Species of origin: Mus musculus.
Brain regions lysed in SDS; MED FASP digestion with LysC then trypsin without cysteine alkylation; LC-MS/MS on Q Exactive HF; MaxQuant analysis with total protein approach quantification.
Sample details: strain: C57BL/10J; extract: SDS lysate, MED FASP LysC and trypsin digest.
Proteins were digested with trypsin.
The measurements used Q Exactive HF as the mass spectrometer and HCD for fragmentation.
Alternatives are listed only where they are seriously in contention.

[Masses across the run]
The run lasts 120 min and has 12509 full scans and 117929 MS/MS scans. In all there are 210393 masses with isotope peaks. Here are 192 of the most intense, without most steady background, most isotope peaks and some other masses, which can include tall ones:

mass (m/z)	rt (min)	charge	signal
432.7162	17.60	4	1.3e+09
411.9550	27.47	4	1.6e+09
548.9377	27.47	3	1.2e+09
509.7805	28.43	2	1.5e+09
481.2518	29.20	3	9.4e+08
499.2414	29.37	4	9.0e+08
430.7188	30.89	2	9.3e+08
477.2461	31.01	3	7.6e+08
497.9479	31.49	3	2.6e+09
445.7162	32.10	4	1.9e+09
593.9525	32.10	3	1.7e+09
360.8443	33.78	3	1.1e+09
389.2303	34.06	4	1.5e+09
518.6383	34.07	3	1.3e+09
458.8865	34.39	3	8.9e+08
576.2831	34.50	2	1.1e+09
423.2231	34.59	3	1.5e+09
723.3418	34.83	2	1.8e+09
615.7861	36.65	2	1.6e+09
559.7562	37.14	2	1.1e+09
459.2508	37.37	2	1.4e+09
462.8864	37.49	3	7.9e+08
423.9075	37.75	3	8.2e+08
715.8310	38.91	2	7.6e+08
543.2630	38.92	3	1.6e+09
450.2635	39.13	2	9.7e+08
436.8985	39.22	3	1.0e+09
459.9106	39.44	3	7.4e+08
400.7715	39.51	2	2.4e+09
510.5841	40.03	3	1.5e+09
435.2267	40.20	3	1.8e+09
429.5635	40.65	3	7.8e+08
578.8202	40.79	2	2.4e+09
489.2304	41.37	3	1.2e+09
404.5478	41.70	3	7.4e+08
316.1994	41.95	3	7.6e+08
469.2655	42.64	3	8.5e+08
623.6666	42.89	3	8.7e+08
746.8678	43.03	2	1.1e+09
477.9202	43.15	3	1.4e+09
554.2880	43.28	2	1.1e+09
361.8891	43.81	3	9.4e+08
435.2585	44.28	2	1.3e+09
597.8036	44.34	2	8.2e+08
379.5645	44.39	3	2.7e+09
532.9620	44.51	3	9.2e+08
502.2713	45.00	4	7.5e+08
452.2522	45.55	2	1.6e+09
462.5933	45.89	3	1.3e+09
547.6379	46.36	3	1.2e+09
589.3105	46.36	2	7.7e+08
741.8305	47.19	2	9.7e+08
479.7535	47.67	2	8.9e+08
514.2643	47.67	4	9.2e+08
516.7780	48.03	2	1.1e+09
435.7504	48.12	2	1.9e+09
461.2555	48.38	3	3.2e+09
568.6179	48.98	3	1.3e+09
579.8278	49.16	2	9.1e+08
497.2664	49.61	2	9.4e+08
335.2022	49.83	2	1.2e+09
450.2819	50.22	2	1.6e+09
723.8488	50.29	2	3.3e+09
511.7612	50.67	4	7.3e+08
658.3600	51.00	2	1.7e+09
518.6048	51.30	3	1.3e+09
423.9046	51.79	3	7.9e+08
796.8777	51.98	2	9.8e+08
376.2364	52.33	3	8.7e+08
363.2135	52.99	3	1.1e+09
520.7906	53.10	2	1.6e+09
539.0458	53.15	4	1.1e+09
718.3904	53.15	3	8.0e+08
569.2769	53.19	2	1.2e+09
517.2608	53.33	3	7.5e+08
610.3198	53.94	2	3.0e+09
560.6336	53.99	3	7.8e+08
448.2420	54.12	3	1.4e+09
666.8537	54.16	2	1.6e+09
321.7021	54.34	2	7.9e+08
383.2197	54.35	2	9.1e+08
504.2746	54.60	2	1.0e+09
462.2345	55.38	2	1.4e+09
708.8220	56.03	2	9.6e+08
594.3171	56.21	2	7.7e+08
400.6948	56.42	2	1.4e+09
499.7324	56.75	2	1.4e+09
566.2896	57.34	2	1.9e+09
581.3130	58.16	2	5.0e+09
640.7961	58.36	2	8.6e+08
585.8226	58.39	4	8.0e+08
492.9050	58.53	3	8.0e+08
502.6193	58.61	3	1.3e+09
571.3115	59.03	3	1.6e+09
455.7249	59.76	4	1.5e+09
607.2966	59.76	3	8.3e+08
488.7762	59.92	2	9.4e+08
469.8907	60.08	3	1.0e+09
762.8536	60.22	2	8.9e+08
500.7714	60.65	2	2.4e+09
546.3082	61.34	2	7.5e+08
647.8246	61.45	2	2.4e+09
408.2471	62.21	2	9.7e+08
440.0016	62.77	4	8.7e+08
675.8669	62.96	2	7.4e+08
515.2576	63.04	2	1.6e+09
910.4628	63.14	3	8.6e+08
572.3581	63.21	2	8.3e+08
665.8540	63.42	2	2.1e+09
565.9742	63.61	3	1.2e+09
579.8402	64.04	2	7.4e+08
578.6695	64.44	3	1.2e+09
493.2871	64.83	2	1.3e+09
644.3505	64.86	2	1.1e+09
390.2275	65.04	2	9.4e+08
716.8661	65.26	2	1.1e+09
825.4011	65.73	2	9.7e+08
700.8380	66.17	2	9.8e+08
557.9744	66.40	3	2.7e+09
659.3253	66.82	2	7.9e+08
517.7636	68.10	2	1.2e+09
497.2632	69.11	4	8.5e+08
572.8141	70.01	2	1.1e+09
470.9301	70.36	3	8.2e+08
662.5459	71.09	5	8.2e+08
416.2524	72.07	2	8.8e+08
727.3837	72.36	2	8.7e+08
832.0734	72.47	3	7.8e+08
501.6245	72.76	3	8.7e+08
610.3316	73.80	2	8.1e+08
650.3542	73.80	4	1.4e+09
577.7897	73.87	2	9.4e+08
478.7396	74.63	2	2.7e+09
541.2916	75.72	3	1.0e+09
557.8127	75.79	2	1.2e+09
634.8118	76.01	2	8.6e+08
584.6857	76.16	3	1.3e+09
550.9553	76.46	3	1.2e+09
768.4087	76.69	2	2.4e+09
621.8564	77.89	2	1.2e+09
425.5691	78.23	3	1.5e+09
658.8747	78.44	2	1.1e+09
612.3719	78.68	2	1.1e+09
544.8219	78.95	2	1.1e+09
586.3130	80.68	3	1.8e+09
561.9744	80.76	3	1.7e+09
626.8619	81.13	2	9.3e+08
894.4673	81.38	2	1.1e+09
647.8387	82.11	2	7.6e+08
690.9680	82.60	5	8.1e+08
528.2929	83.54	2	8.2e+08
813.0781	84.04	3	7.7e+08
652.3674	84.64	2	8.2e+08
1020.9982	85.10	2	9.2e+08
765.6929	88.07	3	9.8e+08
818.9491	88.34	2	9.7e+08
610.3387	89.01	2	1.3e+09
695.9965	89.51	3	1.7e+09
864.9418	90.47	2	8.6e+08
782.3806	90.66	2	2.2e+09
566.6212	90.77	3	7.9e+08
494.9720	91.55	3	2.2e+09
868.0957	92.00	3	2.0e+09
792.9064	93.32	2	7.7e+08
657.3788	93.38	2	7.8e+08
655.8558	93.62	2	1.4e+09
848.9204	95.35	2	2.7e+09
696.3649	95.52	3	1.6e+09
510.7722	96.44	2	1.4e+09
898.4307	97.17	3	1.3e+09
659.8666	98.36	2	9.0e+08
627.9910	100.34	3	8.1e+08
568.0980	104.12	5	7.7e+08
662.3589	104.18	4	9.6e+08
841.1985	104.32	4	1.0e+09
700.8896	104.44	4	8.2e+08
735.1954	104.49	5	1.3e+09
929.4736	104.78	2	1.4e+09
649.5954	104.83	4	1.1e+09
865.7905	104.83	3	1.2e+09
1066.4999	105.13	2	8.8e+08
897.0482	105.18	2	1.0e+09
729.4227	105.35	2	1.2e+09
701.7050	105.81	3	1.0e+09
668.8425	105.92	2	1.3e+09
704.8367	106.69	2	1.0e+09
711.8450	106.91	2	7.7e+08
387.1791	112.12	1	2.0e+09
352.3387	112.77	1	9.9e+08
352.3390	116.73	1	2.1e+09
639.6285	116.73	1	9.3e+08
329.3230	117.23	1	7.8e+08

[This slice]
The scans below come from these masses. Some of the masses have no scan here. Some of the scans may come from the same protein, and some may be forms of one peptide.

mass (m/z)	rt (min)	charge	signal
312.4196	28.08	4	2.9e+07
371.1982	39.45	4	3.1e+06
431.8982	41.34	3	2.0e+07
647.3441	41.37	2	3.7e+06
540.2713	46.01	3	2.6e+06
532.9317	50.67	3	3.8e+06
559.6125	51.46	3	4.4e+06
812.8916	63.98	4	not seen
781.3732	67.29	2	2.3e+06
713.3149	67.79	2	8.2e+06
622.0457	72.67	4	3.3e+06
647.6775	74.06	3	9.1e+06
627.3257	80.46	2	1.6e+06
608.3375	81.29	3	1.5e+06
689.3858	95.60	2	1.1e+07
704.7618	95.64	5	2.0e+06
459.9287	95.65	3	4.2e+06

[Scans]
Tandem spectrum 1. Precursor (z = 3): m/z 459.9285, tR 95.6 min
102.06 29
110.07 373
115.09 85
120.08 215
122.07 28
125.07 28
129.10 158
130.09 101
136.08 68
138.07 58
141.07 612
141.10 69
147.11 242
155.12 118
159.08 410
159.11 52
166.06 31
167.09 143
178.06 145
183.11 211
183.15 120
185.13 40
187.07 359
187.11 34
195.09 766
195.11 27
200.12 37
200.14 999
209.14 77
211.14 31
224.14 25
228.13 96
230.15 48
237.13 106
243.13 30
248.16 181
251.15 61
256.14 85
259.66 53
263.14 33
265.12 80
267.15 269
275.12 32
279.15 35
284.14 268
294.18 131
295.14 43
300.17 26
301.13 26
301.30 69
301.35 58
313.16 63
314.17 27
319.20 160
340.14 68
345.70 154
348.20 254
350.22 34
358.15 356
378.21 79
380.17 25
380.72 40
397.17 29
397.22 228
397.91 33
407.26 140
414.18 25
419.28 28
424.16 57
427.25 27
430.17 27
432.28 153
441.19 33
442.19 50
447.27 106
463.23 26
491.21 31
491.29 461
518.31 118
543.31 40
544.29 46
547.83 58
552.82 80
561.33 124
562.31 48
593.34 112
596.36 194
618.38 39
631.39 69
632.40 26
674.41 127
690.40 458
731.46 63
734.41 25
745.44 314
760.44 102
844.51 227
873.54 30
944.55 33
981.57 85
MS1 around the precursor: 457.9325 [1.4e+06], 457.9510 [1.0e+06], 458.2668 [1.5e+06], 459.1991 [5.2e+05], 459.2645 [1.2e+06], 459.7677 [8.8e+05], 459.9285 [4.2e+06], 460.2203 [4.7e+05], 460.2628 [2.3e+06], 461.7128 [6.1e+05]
Shortlist: {"ADPLHVALEIATK": "99%"}
Assignments:
102.06 immonium E
110.07 immonium H
129.10 y1-H2O
130.09 y1-NH3
147.11 y1
159.08 a2
187.07 b2
230.15 y2-H2O
248.16 y2
314.17 internal ALE
319.20 y3
348.20 internal PLH
350.22 internal LHV
397.91 y11(3+)
427.25 internal ALEI
432.28 y4
447.27 internal PLHV
463.23 internal DPLH
491.29 y9(2+)
518.31 internal PLHVA
543.31 y5-H2O
544.29 y5-NH3
547.83 y10(2+)
561.33 y5
596.36 y11(2+)
631.39 internal PLHVAL
674.41 y6
745.44 y7
844.51 y8
981.57 y9

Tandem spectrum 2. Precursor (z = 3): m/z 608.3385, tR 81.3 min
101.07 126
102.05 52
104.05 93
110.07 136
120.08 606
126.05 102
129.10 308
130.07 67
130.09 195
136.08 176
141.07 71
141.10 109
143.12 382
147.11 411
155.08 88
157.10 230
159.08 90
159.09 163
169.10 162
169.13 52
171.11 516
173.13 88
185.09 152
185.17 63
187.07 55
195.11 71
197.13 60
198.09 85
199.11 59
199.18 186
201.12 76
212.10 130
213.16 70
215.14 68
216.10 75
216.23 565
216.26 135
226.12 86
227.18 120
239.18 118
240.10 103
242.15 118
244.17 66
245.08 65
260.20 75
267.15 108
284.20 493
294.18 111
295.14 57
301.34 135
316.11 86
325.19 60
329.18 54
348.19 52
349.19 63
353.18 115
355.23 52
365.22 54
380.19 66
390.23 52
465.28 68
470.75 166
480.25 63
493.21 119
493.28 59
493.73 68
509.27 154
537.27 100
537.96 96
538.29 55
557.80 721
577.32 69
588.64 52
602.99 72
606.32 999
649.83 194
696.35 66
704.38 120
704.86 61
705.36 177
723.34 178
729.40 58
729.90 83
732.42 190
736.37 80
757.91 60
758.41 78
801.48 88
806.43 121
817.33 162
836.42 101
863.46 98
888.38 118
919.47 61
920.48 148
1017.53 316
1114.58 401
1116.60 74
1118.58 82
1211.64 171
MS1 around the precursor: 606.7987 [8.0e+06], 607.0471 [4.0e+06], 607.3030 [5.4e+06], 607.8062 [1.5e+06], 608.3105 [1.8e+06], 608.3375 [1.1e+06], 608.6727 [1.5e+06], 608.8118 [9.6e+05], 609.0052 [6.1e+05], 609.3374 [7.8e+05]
Shortlist: {"AVLLQSPPPCISQWRK": "99%"}
Assignments:
101.07 immonium Q
129.10 y1-H2O
130.09 y1-NH3
143.12 a2
147.11 y1
159.09 immonium W
171.11 b2
284.20 b3
329.18 internal LQS
355.23 internal LLQ
509.27 y8(2+)
557.80 y9(2+)
606.32 y10(2+)
649.83 y11(2+)
704.38 y5
704.86 y12-H2O(2+)
705.36 y12-NH3(2+)
920.48 y7
1017.53 y8
1114.58 y9
1211.64 y10

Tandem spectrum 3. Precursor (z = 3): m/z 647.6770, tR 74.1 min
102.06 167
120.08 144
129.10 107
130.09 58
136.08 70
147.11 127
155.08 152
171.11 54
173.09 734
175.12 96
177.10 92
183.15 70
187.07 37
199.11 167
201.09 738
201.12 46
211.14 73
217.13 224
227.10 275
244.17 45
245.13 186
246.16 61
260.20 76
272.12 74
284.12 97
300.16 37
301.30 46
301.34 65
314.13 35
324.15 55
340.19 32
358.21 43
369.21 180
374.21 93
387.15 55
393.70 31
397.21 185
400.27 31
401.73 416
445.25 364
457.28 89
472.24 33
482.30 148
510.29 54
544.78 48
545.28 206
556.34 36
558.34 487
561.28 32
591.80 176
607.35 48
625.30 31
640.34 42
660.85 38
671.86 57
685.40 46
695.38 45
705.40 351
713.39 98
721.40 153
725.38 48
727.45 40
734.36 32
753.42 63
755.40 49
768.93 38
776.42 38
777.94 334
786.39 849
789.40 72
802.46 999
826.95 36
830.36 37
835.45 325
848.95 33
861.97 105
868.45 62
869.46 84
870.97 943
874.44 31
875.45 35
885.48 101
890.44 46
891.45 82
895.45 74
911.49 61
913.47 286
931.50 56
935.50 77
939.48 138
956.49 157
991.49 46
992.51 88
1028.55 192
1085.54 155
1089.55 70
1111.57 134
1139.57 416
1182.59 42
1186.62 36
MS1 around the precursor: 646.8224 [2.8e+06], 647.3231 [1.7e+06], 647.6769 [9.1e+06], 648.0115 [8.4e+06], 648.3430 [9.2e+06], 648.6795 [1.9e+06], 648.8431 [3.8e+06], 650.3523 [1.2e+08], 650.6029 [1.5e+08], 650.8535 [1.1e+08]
Shortlist: {"AEADLVRGTPEPFLAQAR": "99%"}
Assignments:
102.06 immonium E
120.08 immonium F
171.11 internal TP-CO
173.09 a2
175.12 y1
187.07 internal AD
199.11 internal TP
201.09 b2
217.13 internal PF-CO
227.10 internal PE
245.13 internal PF
246.16 y2
272.12 b3
300.16 internal ADL
324.15 internal PEP
358.21 internal PFL
374.21 y3
387.15 b4
401.73 y7(2+)
445.25 y4
558.34 y5
561.28 b11-H2O(2+)
671.86 y12(2+)
705.40 y6
721.40 y13(2+)
755.40 b7
768.93 y14-H2O(2+)
777.94 y14(2+)
802.46 y7
835.45 y15(2+)
861.97 y16-H2O(2+)
870.97 y16(2+)
875.45 b17-NH3(2+)
885.48 a9
895.45 b9-H2O
913.47 b9
931.50 y8
935.50 y17(2+)
992.51 b10-H2O
1028.55 y9
1111.57 a11
1139.57 b11
1186.62 y11
Probable second peptide in the scan: LPEGIPEQWAR/2 at m/z 648.34, with b2 211.14, b4 397.21, b5 510.29, b6 607.35, y6 786.39, y8 956.49, y9 1085.54, y10 1182.59

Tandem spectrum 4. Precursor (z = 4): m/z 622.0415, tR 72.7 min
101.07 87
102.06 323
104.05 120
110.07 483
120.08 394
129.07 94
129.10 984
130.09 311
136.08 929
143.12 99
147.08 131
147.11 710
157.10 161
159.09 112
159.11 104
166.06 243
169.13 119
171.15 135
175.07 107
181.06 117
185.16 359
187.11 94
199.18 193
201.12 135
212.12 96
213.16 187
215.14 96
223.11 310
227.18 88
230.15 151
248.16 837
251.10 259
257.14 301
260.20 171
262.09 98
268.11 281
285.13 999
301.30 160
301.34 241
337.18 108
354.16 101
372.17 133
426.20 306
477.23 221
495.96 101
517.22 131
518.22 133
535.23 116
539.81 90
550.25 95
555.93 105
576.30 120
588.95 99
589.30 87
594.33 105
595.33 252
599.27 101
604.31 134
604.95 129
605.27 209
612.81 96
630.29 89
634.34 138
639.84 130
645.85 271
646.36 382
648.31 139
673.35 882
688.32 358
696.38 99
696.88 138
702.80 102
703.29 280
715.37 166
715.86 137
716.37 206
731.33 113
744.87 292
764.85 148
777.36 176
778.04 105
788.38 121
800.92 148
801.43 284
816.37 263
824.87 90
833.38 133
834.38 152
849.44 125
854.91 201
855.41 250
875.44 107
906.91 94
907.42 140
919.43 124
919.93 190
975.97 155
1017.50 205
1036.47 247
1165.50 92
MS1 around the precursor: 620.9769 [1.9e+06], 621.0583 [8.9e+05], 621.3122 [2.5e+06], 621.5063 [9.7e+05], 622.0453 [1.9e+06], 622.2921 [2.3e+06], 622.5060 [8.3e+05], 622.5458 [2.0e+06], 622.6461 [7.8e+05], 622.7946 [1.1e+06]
Shortlist: {"FHSYLEGYIYRHMDPVNDTK": "90%"}
Assignments:
102.06 immonium E
104.05 immonium M
110.07 immonium H
120.08 immonium F
129.10 y1-H2O
130.09 y1-NH3
136.08 immonium Y
147.11 y1
223.11 internal SY-CO
230.15 y2-H2O
248.16 y2
251.10 internal SY
257.14 a2
285.13 b2
337.18 y6(2+)
354.16 b3-H2O
372.17 b3
426.20 internal DPVN
477.23 y4
517.22 b4-H2O
535.23 b4
576.30 y5
604.95 b14(3+)
648.31 b5
673.35 y6
688.32 y11(2+)
744.87 y12(2+)
777.36 b6
788.38 y7
816.37 b7-H2O
834.38 b7
854.91 y14(2+)
855.41 y14(2+) 13C
906.91 b14(2+)
919.43 y8
975.97 y16(2+)

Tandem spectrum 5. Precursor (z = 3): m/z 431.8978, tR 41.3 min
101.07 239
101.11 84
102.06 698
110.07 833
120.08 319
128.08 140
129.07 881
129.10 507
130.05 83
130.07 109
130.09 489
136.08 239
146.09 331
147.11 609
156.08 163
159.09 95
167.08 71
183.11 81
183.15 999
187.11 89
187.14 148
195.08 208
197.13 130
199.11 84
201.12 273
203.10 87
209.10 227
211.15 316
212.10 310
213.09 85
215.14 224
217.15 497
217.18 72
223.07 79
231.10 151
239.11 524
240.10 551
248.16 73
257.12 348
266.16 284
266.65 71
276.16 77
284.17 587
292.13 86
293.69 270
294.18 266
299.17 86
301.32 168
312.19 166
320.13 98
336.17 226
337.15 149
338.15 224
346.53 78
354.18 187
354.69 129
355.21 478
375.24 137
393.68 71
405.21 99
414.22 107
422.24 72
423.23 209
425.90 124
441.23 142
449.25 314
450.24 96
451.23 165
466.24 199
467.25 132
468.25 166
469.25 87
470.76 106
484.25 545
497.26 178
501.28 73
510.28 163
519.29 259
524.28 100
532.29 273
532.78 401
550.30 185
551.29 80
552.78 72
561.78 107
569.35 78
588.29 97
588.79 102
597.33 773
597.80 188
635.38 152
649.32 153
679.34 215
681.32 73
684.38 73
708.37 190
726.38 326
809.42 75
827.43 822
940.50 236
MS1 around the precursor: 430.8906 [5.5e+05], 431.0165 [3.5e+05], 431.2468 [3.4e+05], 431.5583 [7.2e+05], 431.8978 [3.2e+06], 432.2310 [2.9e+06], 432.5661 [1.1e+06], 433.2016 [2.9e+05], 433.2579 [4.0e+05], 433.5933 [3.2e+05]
Shortlist: {"QQPLTELEAHK": "99%"}
Assignments:
101.07 a1
101.11 immonium K
102.06 immonium E
110.07 immonium H
129.10 y1-H2O
130.09 y1-NH3
147.11 y1
187.14 internal LT-CO
197.13 internal LT-H2O
203.10 internal TE-CO
209.10 internal AH
213.09 internal TE-H2O
215.14 internal LT
231.10 internal TE
239.11 b2-H2O
240.10 b2-NH3
257.12 b2
266.16 y2-H2O
284.17 y2
294.18 internal PLT-H2O
299.17 y5(2+)
312.19 internal PLT
336.17 b3-H2O
337.15 b3-NH3
338.15 internal EAH
346.53 y9(3+)
354.18 b3
354.69 y6-H2O(2+)
355.21 y3
405.21 y7-H2O(2+)
414.22 y7(2+)
425.90 prec-H2O(3+)
441.23 internal PLTE
449.25 b4-H2O
450.24 b4-NH3
466.24 y4-H2O
467.25 b4
470.76 y8(2+)
484.25 y4
510.28 y9-H2O(2+)
519.29 y9(2+)
550.30 b5-H2O
597.33 y5
679.34 b6-H2O
708.37 y6-H2O
726.38 y6
809.42 y7-H2O
827.43 y7
940.50 y8

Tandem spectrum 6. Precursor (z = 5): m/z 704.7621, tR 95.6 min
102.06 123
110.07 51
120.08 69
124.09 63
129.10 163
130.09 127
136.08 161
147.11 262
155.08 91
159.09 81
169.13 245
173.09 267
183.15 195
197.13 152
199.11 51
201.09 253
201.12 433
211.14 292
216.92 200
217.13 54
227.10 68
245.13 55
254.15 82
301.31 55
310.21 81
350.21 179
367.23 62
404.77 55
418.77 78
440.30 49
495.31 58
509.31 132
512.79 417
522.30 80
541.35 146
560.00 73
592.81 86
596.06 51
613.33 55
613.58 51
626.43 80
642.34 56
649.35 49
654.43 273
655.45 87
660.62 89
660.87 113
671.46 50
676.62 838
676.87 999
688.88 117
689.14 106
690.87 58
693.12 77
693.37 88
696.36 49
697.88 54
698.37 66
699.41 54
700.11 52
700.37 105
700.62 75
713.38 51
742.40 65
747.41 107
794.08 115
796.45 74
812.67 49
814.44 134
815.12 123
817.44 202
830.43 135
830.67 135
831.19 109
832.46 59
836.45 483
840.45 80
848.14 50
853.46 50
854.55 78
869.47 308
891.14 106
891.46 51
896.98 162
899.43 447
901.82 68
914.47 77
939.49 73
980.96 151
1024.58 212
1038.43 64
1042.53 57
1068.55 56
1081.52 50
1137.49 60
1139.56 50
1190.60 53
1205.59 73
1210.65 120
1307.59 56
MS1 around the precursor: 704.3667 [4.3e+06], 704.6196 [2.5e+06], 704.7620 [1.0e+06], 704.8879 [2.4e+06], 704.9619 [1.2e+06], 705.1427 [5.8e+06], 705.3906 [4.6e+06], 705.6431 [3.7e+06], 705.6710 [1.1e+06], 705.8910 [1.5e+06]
Shortlist: {"AEADLVRGTPEPFLAQARLAWEAQQAHFHMK picked at isotope +1": "55%", "other": "45%"}
Assignments:
102.06 immonium E
110.07 immonium H
120.08 immonium F
129.10 y1-H2O
130.09 y1-NH3
147.11 y1
159.09 immonium W
173.09 a2
201.09 b2
794.08 y20(3+)
1068.55 y18(2+)
1139.56 b11
1190.60 y20(2+)

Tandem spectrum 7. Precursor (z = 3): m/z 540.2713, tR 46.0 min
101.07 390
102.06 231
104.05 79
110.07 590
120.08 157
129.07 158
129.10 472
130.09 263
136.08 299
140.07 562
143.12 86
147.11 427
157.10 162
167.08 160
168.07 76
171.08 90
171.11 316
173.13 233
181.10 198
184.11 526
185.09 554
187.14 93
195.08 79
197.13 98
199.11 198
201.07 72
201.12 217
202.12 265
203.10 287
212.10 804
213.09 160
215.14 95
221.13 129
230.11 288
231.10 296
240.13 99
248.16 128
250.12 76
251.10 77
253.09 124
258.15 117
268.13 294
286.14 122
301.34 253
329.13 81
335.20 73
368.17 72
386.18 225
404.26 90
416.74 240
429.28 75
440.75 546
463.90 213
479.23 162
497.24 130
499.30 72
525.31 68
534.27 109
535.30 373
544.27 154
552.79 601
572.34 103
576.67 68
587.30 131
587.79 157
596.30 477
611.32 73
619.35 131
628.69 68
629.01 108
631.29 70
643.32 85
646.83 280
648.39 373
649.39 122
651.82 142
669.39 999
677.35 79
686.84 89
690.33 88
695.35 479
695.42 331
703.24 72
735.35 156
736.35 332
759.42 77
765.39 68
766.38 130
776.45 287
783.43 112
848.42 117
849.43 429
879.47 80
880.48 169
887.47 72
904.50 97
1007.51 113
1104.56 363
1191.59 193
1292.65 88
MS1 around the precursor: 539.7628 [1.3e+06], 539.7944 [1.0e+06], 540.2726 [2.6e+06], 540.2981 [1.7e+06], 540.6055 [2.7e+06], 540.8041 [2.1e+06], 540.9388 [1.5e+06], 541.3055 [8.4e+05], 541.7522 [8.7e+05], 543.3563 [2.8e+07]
Shortlist: {"QTPTSPCQQLMRTK": "99%"}
Assignments:
101.07 a1
104.05 immonium M
129.10 y1-H2O
130.09 y1-NH3
147.11 y1
202.12 a2
212.10 b2-H2O
213.09 b2-NH3
230.11 b2
248.16 y2
268.13 internal PTS-H2O
286.14 internal PTS
329.13 internal PCQ
404.26 y3
463.90 y12(3+)
497.24 b5-H2O
534.27 prec-H2O(3+)
535.30 y4
544.27 y9-NH3(2+)
552.79 y9(2+)
587.30 y10-H2O(2+)
587.79 y10-NH3(2+)
596.30 y10(2+)
646.83 y11(2+)
648.39 y5
686.84 y12-NH3(2+)
695.35 y12(2+)
759.42 y6-NH3
776.45 y6
887.47 y7-NH3
904.50 y7
1007.51 y8
1104.56 y9
1191.59 y10
1292.65 y11

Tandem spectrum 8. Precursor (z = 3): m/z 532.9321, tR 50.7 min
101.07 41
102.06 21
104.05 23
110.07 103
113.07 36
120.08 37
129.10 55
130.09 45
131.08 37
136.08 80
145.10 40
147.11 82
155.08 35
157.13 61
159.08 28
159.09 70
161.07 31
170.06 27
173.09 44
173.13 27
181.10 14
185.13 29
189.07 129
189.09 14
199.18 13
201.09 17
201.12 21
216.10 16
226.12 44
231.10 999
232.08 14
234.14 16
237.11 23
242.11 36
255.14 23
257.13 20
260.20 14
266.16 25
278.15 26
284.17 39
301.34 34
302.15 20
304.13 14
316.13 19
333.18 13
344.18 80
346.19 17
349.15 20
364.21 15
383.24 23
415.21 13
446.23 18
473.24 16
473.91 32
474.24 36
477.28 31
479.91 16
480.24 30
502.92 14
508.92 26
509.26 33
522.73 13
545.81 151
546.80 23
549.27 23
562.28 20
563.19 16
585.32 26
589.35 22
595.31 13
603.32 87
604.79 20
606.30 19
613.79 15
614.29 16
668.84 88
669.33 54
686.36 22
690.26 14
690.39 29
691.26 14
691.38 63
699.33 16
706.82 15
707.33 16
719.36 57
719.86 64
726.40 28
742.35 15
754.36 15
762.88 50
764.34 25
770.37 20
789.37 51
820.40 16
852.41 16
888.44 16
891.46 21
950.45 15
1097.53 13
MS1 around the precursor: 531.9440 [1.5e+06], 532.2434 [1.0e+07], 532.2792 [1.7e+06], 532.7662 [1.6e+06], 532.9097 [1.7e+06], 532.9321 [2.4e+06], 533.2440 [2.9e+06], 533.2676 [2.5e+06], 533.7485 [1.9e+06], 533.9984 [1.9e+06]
Shortlist: {"LAWEAQQAHFHMK": "99%"}
Assignments:
101.07 immonium Q
102.06 immonium E
104.05 immonium M
110.07 immonium H
120.08 immonium F
129.10 y1-H2O
130.09 y1-NH3
147.11 y1
157.13 a2
159.09 immonium W
185.13 b2
278.15 y2
415.21 y3
549.27 y9(2+)
562.28 y4
604.79 y10-H2O(2+)
613.79 y10(2+)
614.29 y10(2+) 13C
699.33 y5
706.82 y11(2+)
707.33 y11(2+) 13C
742.35 y12(2+)
770.37 y6
1097.53 y9

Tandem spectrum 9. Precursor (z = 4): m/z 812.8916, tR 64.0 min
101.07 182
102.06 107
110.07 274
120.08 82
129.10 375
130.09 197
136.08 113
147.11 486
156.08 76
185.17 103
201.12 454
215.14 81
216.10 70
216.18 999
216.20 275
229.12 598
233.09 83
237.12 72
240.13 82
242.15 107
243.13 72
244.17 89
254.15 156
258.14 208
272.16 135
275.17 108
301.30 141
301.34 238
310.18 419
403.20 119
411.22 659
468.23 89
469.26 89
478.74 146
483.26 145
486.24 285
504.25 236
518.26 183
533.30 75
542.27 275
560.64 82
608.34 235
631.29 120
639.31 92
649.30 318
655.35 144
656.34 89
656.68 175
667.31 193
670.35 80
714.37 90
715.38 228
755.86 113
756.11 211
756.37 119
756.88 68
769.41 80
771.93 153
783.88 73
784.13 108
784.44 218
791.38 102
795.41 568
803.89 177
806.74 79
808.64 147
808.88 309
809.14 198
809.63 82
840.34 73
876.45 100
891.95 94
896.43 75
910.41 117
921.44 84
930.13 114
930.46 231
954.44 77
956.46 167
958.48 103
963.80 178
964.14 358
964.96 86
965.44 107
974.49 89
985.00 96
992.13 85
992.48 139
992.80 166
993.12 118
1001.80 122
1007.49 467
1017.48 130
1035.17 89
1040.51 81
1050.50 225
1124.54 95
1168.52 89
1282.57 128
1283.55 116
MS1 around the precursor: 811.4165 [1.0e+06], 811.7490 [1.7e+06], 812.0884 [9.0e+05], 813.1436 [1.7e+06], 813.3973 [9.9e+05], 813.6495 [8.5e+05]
Shortlist: {"VEMTYQRMENPSCHLVDASPSRETVLQK": "99%"}
Assignments:
101.07 immonium Q
102.06 immonium E
110.07 immonium H
129.10 y1-H2O
130.09 y1-NH3
136.08 immonium Y
147.11 y1
201.12 a2
229.12 b2
244.17 y4(2+)
258.14 y2-NH3
275.17 y2
560.64 y15(3+)
608.34 y11(2+)
656.34 y18(3+)
656.68 y18(3+) 13C
715.38 y13(2+)
771.93 y14(2+)
808.64 prec-NH3(4+)
891.95 y16(2+)
910.41 b15(2+)
930.13 y24(3+)
930.46 y24(3+) 13C
954.44 b25(3+)
963.80 y25(3+)
964.14 y25(3+) 13C
992.13 b26(3+)
1007.49 y26(3+)
1050.50 y27(3+)
1168.52 b9
1282.57 b10

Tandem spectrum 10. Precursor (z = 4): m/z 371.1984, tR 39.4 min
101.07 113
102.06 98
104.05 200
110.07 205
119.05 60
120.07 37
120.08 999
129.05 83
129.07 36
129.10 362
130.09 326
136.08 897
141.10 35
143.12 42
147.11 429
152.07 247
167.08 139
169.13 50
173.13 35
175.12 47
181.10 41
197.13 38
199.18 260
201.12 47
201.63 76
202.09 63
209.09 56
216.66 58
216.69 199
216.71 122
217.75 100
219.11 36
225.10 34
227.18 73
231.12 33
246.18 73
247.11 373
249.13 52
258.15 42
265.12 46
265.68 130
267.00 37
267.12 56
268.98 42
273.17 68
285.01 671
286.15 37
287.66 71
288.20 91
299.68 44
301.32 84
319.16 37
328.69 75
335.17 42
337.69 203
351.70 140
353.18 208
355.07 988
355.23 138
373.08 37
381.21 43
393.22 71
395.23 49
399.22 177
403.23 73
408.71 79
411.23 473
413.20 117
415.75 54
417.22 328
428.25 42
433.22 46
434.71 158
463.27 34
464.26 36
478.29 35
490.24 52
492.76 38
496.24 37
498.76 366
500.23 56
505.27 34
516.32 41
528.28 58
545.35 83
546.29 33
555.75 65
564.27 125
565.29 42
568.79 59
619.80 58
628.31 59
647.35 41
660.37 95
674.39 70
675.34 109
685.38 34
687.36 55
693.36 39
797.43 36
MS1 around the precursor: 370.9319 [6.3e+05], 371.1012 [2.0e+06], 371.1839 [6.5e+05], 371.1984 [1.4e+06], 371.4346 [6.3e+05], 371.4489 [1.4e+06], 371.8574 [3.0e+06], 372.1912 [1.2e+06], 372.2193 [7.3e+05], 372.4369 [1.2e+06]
Shortlist: {"LIQMYMGDRRAK": "99%"}
Assignments:
101.07 immonium Q
104.05 immonium M
129.10 y1-H2O
130.09 y1-NH3
136.08 immonium Y
147.11 y1
199.18 a2
201.12 y2-NH3
227.18 b2
265.68 y4(2+)
351.70 y6(2+)
355.23 b3
408.71 y7-NH3(2+)
417.22 y7(2+)
490.24 y8-NH3(2+)
498.76 y8(2+)
564.27 y9(2+)
619.80 y10-NH3(2+)
628.31 y10(2+)
685.38 y6-NH3

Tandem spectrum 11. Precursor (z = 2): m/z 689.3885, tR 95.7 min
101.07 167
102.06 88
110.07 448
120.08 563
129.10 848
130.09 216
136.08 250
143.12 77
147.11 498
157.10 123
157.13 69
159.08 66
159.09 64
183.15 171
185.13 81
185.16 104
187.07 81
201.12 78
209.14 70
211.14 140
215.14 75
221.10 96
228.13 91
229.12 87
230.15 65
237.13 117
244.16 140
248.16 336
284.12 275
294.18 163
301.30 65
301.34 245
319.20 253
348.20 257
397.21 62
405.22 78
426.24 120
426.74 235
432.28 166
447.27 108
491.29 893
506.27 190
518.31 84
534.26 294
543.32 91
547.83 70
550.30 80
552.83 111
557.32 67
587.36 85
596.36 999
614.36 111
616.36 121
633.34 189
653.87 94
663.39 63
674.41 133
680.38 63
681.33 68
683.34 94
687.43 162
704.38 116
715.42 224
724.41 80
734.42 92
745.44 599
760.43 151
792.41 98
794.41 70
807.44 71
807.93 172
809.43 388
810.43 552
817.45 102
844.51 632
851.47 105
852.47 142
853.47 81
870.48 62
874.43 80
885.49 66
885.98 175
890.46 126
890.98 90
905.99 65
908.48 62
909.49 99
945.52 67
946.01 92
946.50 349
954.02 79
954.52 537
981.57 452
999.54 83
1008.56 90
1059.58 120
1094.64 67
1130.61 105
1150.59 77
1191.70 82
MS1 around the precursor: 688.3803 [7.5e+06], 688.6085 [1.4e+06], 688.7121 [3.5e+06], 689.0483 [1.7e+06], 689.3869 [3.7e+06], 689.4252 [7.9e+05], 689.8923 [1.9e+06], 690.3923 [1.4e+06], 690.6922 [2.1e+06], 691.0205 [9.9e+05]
The same neutral mass as scan 1, at another charge and at about the same time. Recurring here: scan 1's y4, y6, y7, y8, y9, y9(2+), y10(2+) and y11(2+).
Shortlist: {"ADPLHVALEIATK": "99%"}
Assignments:
102.06 immonium E
110.07 immonium H
129.10 y1-H2O
130.09 y1-NH3
147.11 y1
157.13 internal AL-CO
159.08 a2
183.15 internal PL-CO
185.13 internal AL
187.07 b2
209.14 internal HV-CO
211.14 internal PL
230.15 y2-H2O
237.13 internal HV
248.16 y2
284.12 b3
319.20 y3
348.20 internal PLH
397.21 b4
432.28 y4
447.27 internal PLHV
491.29 y9(2+)
506.27 a5
518.31 internal PLHVA
534.26 b5
543.32 y5-H2O
547.83 y10(2+)
587.36 y11-H2O(2+)
596.36 y11(2+)
633.34 b6
653.87 y12(2+)
674.41 y6
680.38 prec-H2O(2+)
704.38 b7
745.44 y7
817.45 b8
844.51 y8
946.50 b9
981.57 y9
1059.58 b10
1094.64 y10
1130.61 b11
1191.70 y11

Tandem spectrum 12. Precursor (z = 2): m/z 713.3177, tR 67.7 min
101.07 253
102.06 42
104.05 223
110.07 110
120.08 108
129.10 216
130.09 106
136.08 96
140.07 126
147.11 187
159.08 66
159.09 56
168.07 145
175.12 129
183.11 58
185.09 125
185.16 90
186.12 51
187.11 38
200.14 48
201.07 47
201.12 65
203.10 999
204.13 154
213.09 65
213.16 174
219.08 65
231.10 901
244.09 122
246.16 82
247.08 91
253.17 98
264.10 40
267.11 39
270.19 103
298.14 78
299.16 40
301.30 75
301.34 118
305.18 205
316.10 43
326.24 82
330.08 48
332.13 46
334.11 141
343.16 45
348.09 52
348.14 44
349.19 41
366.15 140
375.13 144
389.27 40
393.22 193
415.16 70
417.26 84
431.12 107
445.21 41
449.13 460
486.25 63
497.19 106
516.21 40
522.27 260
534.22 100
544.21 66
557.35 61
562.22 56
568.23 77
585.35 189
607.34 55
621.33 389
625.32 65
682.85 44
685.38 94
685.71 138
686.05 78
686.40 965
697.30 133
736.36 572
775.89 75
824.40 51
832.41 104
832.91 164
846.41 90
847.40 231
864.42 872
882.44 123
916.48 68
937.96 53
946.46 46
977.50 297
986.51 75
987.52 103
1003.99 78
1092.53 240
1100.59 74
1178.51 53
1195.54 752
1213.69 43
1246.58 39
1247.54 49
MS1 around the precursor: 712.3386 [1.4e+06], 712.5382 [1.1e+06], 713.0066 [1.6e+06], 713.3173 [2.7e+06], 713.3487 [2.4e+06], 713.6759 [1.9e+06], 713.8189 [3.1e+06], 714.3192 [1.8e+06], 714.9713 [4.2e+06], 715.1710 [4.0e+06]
Shortlist: {"TECDIQDVEFAR": "99%"}
Assignments:
101.07 immonium Q
102.06 immonium E
120.08 immonium F
175.12 y1
203.10 a2
213.09 b2-H2O
231.10 b2
244.09 internal QD
246.16 y2
316.10 b3-H2O
330.08 internal ECD-H2O
332.13 internal CDI
334.11 b3
343.16 internal QDV
348.09 internal ECD
393.22 y3
431.12 b4-H2O
449.13 b4
522.27 y4
534.22 a5
544.21 b5-H2O
562.22 b5
621.33 y5
736.36 y6
846.41 y7-H2O
847.40 y7-NH3
864.42 y7
977.50 y8
1092.53 y9
1178.51 y10-NH3
1195.54 y10

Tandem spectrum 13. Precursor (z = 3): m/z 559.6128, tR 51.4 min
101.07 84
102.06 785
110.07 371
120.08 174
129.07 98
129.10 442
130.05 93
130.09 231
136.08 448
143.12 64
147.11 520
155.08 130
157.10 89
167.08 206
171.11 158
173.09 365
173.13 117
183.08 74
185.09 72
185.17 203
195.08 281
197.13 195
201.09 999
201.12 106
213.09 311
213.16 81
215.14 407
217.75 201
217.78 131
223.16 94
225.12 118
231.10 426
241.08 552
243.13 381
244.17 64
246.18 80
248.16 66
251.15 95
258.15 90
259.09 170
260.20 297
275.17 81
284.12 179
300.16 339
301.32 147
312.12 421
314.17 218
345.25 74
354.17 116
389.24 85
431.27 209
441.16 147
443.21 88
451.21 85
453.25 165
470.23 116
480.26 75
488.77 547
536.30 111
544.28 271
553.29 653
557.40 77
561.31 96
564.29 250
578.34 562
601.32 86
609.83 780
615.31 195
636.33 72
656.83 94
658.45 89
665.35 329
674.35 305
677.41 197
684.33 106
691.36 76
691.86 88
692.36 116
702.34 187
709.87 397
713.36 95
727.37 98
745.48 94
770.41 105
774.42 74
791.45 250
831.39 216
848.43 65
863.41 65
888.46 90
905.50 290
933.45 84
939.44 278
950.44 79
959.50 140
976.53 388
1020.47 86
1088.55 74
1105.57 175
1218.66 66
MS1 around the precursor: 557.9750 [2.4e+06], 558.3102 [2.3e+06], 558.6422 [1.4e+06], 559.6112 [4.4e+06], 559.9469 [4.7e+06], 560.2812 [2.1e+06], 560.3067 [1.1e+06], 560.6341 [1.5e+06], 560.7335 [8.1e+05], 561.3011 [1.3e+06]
Shortlist: {"EEAELEANNVFRQK": "99%"}
Assignments:
101.07 immonium Q
102.06 a1
120.08 immonium F
129.10 y1-H2O
130.09 y1-NH3
147.11 y1
173.09 internal EA-CO
183.08 internal EA-H2O
201.09 internal EA
215.14 internal EL-CO
225.12 internal EL-H2O
231.10 a2
241.08 b2-H2O
243.13 internal EL
258.15 y2-NH3
259.09 b2
275.17 y2
312.12 b3-H2O
314.17 internal AEL
431.27 y3
441.16 b4-H2O
443.21 internal EAEL
453.25 y7(2+)
480.26 y8-NH3(2+)
488.77 y8(2+)
544.28 y9-H2O(2+)
553.29 y9(2+)
561.31 y4-NH3
578.34 y4
601.32 y10-NH3(2+)
609.83 y10(2+)
665.35 y11-H2O(2+)
674.35 y11(2+)
677.41 y5
709.87 y12(2+)
774.42 y6-NH3
791.45 y6
888.46 y7-NH3
905.50 y7
959.50 y8-NH3
976.53 y8
1088.55 y9-NH3
1105.57 y9
1218.66 y10
Probable second peptide in the scan: IRTEDSETSTLVVVK/3 at m/z 559.64, with y2 246.18, y3 345.25, y5 557.40, b5 615.31, y6 658.45, b6 702.34, y7 745.48, b7 831.39

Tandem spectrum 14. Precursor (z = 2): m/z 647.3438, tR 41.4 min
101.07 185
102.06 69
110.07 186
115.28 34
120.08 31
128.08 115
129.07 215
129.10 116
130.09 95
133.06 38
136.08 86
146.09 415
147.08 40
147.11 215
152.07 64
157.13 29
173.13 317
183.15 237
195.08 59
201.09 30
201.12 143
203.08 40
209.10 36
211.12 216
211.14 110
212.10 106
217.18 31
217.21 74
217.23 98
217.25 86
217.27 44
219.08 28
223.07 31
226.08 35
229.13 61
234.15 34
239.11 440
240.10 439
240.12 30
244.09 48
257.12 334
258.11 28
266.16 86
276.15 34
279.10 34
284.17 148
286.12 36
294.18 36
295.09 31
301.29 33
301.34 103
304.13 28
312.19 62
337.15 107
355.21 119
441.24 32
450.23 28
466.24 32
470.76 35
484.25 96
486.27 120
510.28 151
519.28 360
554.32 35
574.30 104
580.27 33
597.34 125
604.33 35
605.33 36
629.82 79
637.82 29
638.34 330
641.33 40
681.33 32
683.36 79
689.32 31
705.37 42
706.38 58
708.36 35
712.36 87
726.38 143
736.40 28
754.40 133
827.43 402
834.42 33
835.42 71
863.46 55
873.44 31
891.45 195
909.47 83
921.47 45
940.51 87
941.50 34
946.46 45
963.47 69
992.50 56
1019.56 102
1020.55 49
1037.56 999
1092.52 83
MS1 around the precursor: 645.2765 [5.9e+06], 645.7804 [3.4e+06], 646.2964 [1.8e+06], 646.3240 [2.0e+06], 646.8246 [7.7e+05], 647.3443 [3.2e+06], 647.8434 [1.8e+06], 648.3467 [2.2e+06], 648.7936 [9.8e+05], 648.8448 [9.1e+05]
The same neutral mass as scan 5, at another charge and at about the same time. The peaks in common include scan 5's y3, y4, y5, y6, y7, y8, y8(2+) and y9(2+).
Shortlist: {"QQPLTELEAHK": "99%"}
Assignments:
101.07 a1
102.06 immonium E
110.07 immonium H
129.10 y1-H2O
130.09 y1-NH3
147.11 y1
183.15 internal PL-CO
201.09 internal EA
209.10 internal AH
211.14 internal PL
229.13 a2
239.11 b2-H2O
240.10 b2-NH3
257.12 b2
266.16 y2-H2O
284.17 y2
294.18 internal PLT-H2O
312.19 internal PLT
337.15 b3-NH3
355.21 y3
441.24 internal PLTE
450.23 b4-NH3
466.24 y4-H2O
470.76 y8(2+)
484.25 y4
510.28 y9-H2O(2+)
519.28 y9(2+)
554.32 internal PLTEL
574.30 b10(2+)
597.34 y5
638.34 prec-H2O(2+)
683.36 internal PLTELE
726.38 y6
827.43 y7
921.47 b8-H2O
940.51 y8
1019.56 y9-H2O
1037.56 y9

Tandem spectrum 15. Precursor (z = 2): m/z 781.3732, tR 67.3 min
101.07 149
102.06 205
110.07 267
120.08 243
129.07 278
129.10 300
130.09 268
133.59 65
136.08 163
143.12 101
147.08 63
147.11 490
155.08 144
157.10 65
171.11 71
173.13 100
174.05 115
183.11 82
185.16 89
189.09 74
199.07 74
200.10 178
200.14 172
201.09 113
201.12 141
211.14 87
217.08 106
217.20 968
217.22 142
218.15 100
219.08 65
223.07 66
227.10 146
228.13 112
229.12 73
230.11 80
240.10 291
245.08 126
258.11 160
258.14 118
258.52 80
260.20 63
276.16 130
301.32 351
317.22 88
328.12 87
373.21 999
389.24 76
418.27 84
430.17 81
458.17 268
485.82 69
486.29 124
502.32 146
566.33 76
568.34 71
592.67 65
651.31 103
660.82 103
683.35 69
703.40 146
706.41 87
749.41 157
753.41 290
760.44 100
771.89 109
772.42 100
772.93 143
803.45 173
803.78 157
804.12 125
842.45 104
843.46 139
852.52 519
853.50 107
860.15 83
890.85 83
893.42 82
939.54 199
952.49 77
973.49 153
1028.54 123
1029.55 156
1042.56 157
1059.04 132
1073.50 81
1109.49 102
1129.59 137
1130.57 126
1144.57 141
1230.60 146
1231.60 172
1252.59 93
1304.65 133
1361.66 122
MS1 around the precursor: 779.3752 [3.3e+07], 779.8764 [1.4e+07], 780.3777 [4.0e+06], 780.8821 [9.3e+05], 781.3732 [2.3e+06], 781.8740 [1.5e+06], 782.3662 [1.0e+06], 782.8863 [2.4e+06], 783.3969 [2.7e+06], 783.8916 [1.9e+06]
Shortlist: {"EDTSSCSPPGVLLEK": "99%"}
Assignments:
102.06 a1
129.10 y1-H2O
130.09 y1-NH3
147.11 y1
217.08 a2
245.08 b2
258.14 y2-H2O
276.16 y2
328.12 b3-H2O
502.32 y4
852.52 y8
939.54 y9
1042.56 y10
1129.59 y11

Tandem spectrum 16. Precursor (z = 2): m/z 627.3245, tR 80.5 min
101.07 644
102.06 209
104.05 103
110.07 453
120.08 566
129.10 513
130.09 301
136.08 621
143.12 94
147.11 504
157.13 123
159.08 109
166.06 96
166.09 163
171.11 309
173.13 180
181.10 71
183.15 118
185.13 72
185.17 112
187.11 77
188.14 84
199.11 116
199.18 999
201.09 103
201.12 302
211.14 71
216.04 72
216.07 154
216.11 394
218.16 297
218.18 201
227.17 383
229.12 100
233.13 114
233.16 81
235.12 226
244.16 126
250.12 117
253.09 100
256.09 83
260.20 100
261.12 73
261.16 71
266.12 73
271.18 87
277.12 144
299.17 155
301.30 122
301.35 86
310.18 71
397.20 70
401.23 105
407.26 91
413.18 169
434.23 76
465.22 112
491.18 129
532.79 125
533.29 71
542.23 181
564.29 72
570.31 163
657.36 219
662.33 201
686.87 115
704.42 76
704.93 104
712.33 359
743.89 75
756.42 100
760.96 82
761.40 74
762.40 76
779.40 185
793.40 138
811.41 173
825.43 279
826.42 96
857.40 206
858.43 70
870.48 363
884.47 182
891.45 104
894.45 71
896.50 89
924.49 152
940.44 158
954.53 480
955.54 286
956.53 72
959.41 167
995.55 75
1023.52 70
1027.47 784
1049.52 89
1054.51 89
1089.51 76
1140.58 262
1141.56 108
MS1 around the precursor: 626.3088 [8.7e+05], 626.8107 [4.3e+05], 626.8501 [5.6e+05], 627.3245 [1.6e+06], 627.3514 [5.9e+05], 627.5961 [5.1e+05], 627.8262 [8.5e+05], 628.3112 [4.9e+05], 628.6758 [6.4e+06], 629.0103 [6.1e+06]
Shortlist: {"ILSDIGLEYCK": "99%"}
Assignments:
102.06 immonium E
129.10 y1-H2O
130.09 y1-NH3
136.08 immonium Y
147.11 y1
199.18 a2
227.17 b2
250.12 y2
413.18 y3
542.23 y4
712.33 y6
940.44 y8
1027.47 y9
Probable second peptide in the scan: IGQPTVSYFLK/2 at m/z 626.85, with b2 171.11, y2 260.20, b3 299.17, y3 407.26, y5 657.36, y8 954.53

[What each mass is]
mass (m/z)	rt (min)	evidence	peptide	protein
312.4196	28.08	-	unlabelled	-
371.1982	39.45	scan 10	LIQMYMGDRRAK	Arhgap39
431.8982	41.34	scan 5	QQPLTELEAHK	Coro7
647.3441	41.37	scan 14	QQPLTELEAHK	Coro7
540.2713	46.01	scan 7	QTPTSPCQQLMRTK	Arhgap39
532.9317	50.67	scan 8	LAWEAQQAHFHMK	Arhgap39
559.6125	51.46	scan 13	EEAELEANNVFRQK	Cmpk2
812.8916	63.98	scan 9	VEMTYQRMENPSCHLVDASPSRETVLQK	Cmpk2
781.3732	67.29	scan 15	EDTSSCSPPGVLLEK	Arhgap39
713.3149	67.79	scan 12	TECDIQDVEFAR	Coro7
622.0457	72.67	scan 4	FHSYLEGYIYRHMDPVNDTK	Arhgap39
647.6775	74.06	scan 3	AEADLVRGTPEPFLAQAR	Arhgap39
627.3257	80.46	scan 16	ILSDIGLEYCK	Adnp
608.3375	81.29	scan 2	AVLLQSPPPCISQWRK	Cmpk2
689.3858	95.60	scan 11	ADPLHVALEIATK	Arhgap39
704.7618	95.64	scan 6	AEADLVRGTPEPFLAQARLAWEAQQAHFHMK picked at isotope +1 (uncertain)	Arhgap39, if the peptide is right
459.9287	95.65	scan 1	ADPLHVALEIATK	Arhgap39

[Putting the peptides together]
- Scans 1, 3, 4, 7, 8, 10, 11 and 15: 7 peptides of Rho GTPase-activating protein 39 (Arhgap39, P59281). These scans cover residues 163-177, 358-371, 534-564, 742-766 and 814-833 of its 1107 residues. Scan 6 may belong here too.
- Scans 2, 9 and 13: 3 peptides of UMP-CMP kinase 2, mitochondrial (Cmpk2, Q3U5Q7). These scans cover residues 278-293 and 396-437 of its 447 residues.
- Scans 5, 12 and 14: 2 peptides of Coronin-7 (Coro7, Q9D2V7). These scans cover residues 158-168 and 785-796 of its 922 residues.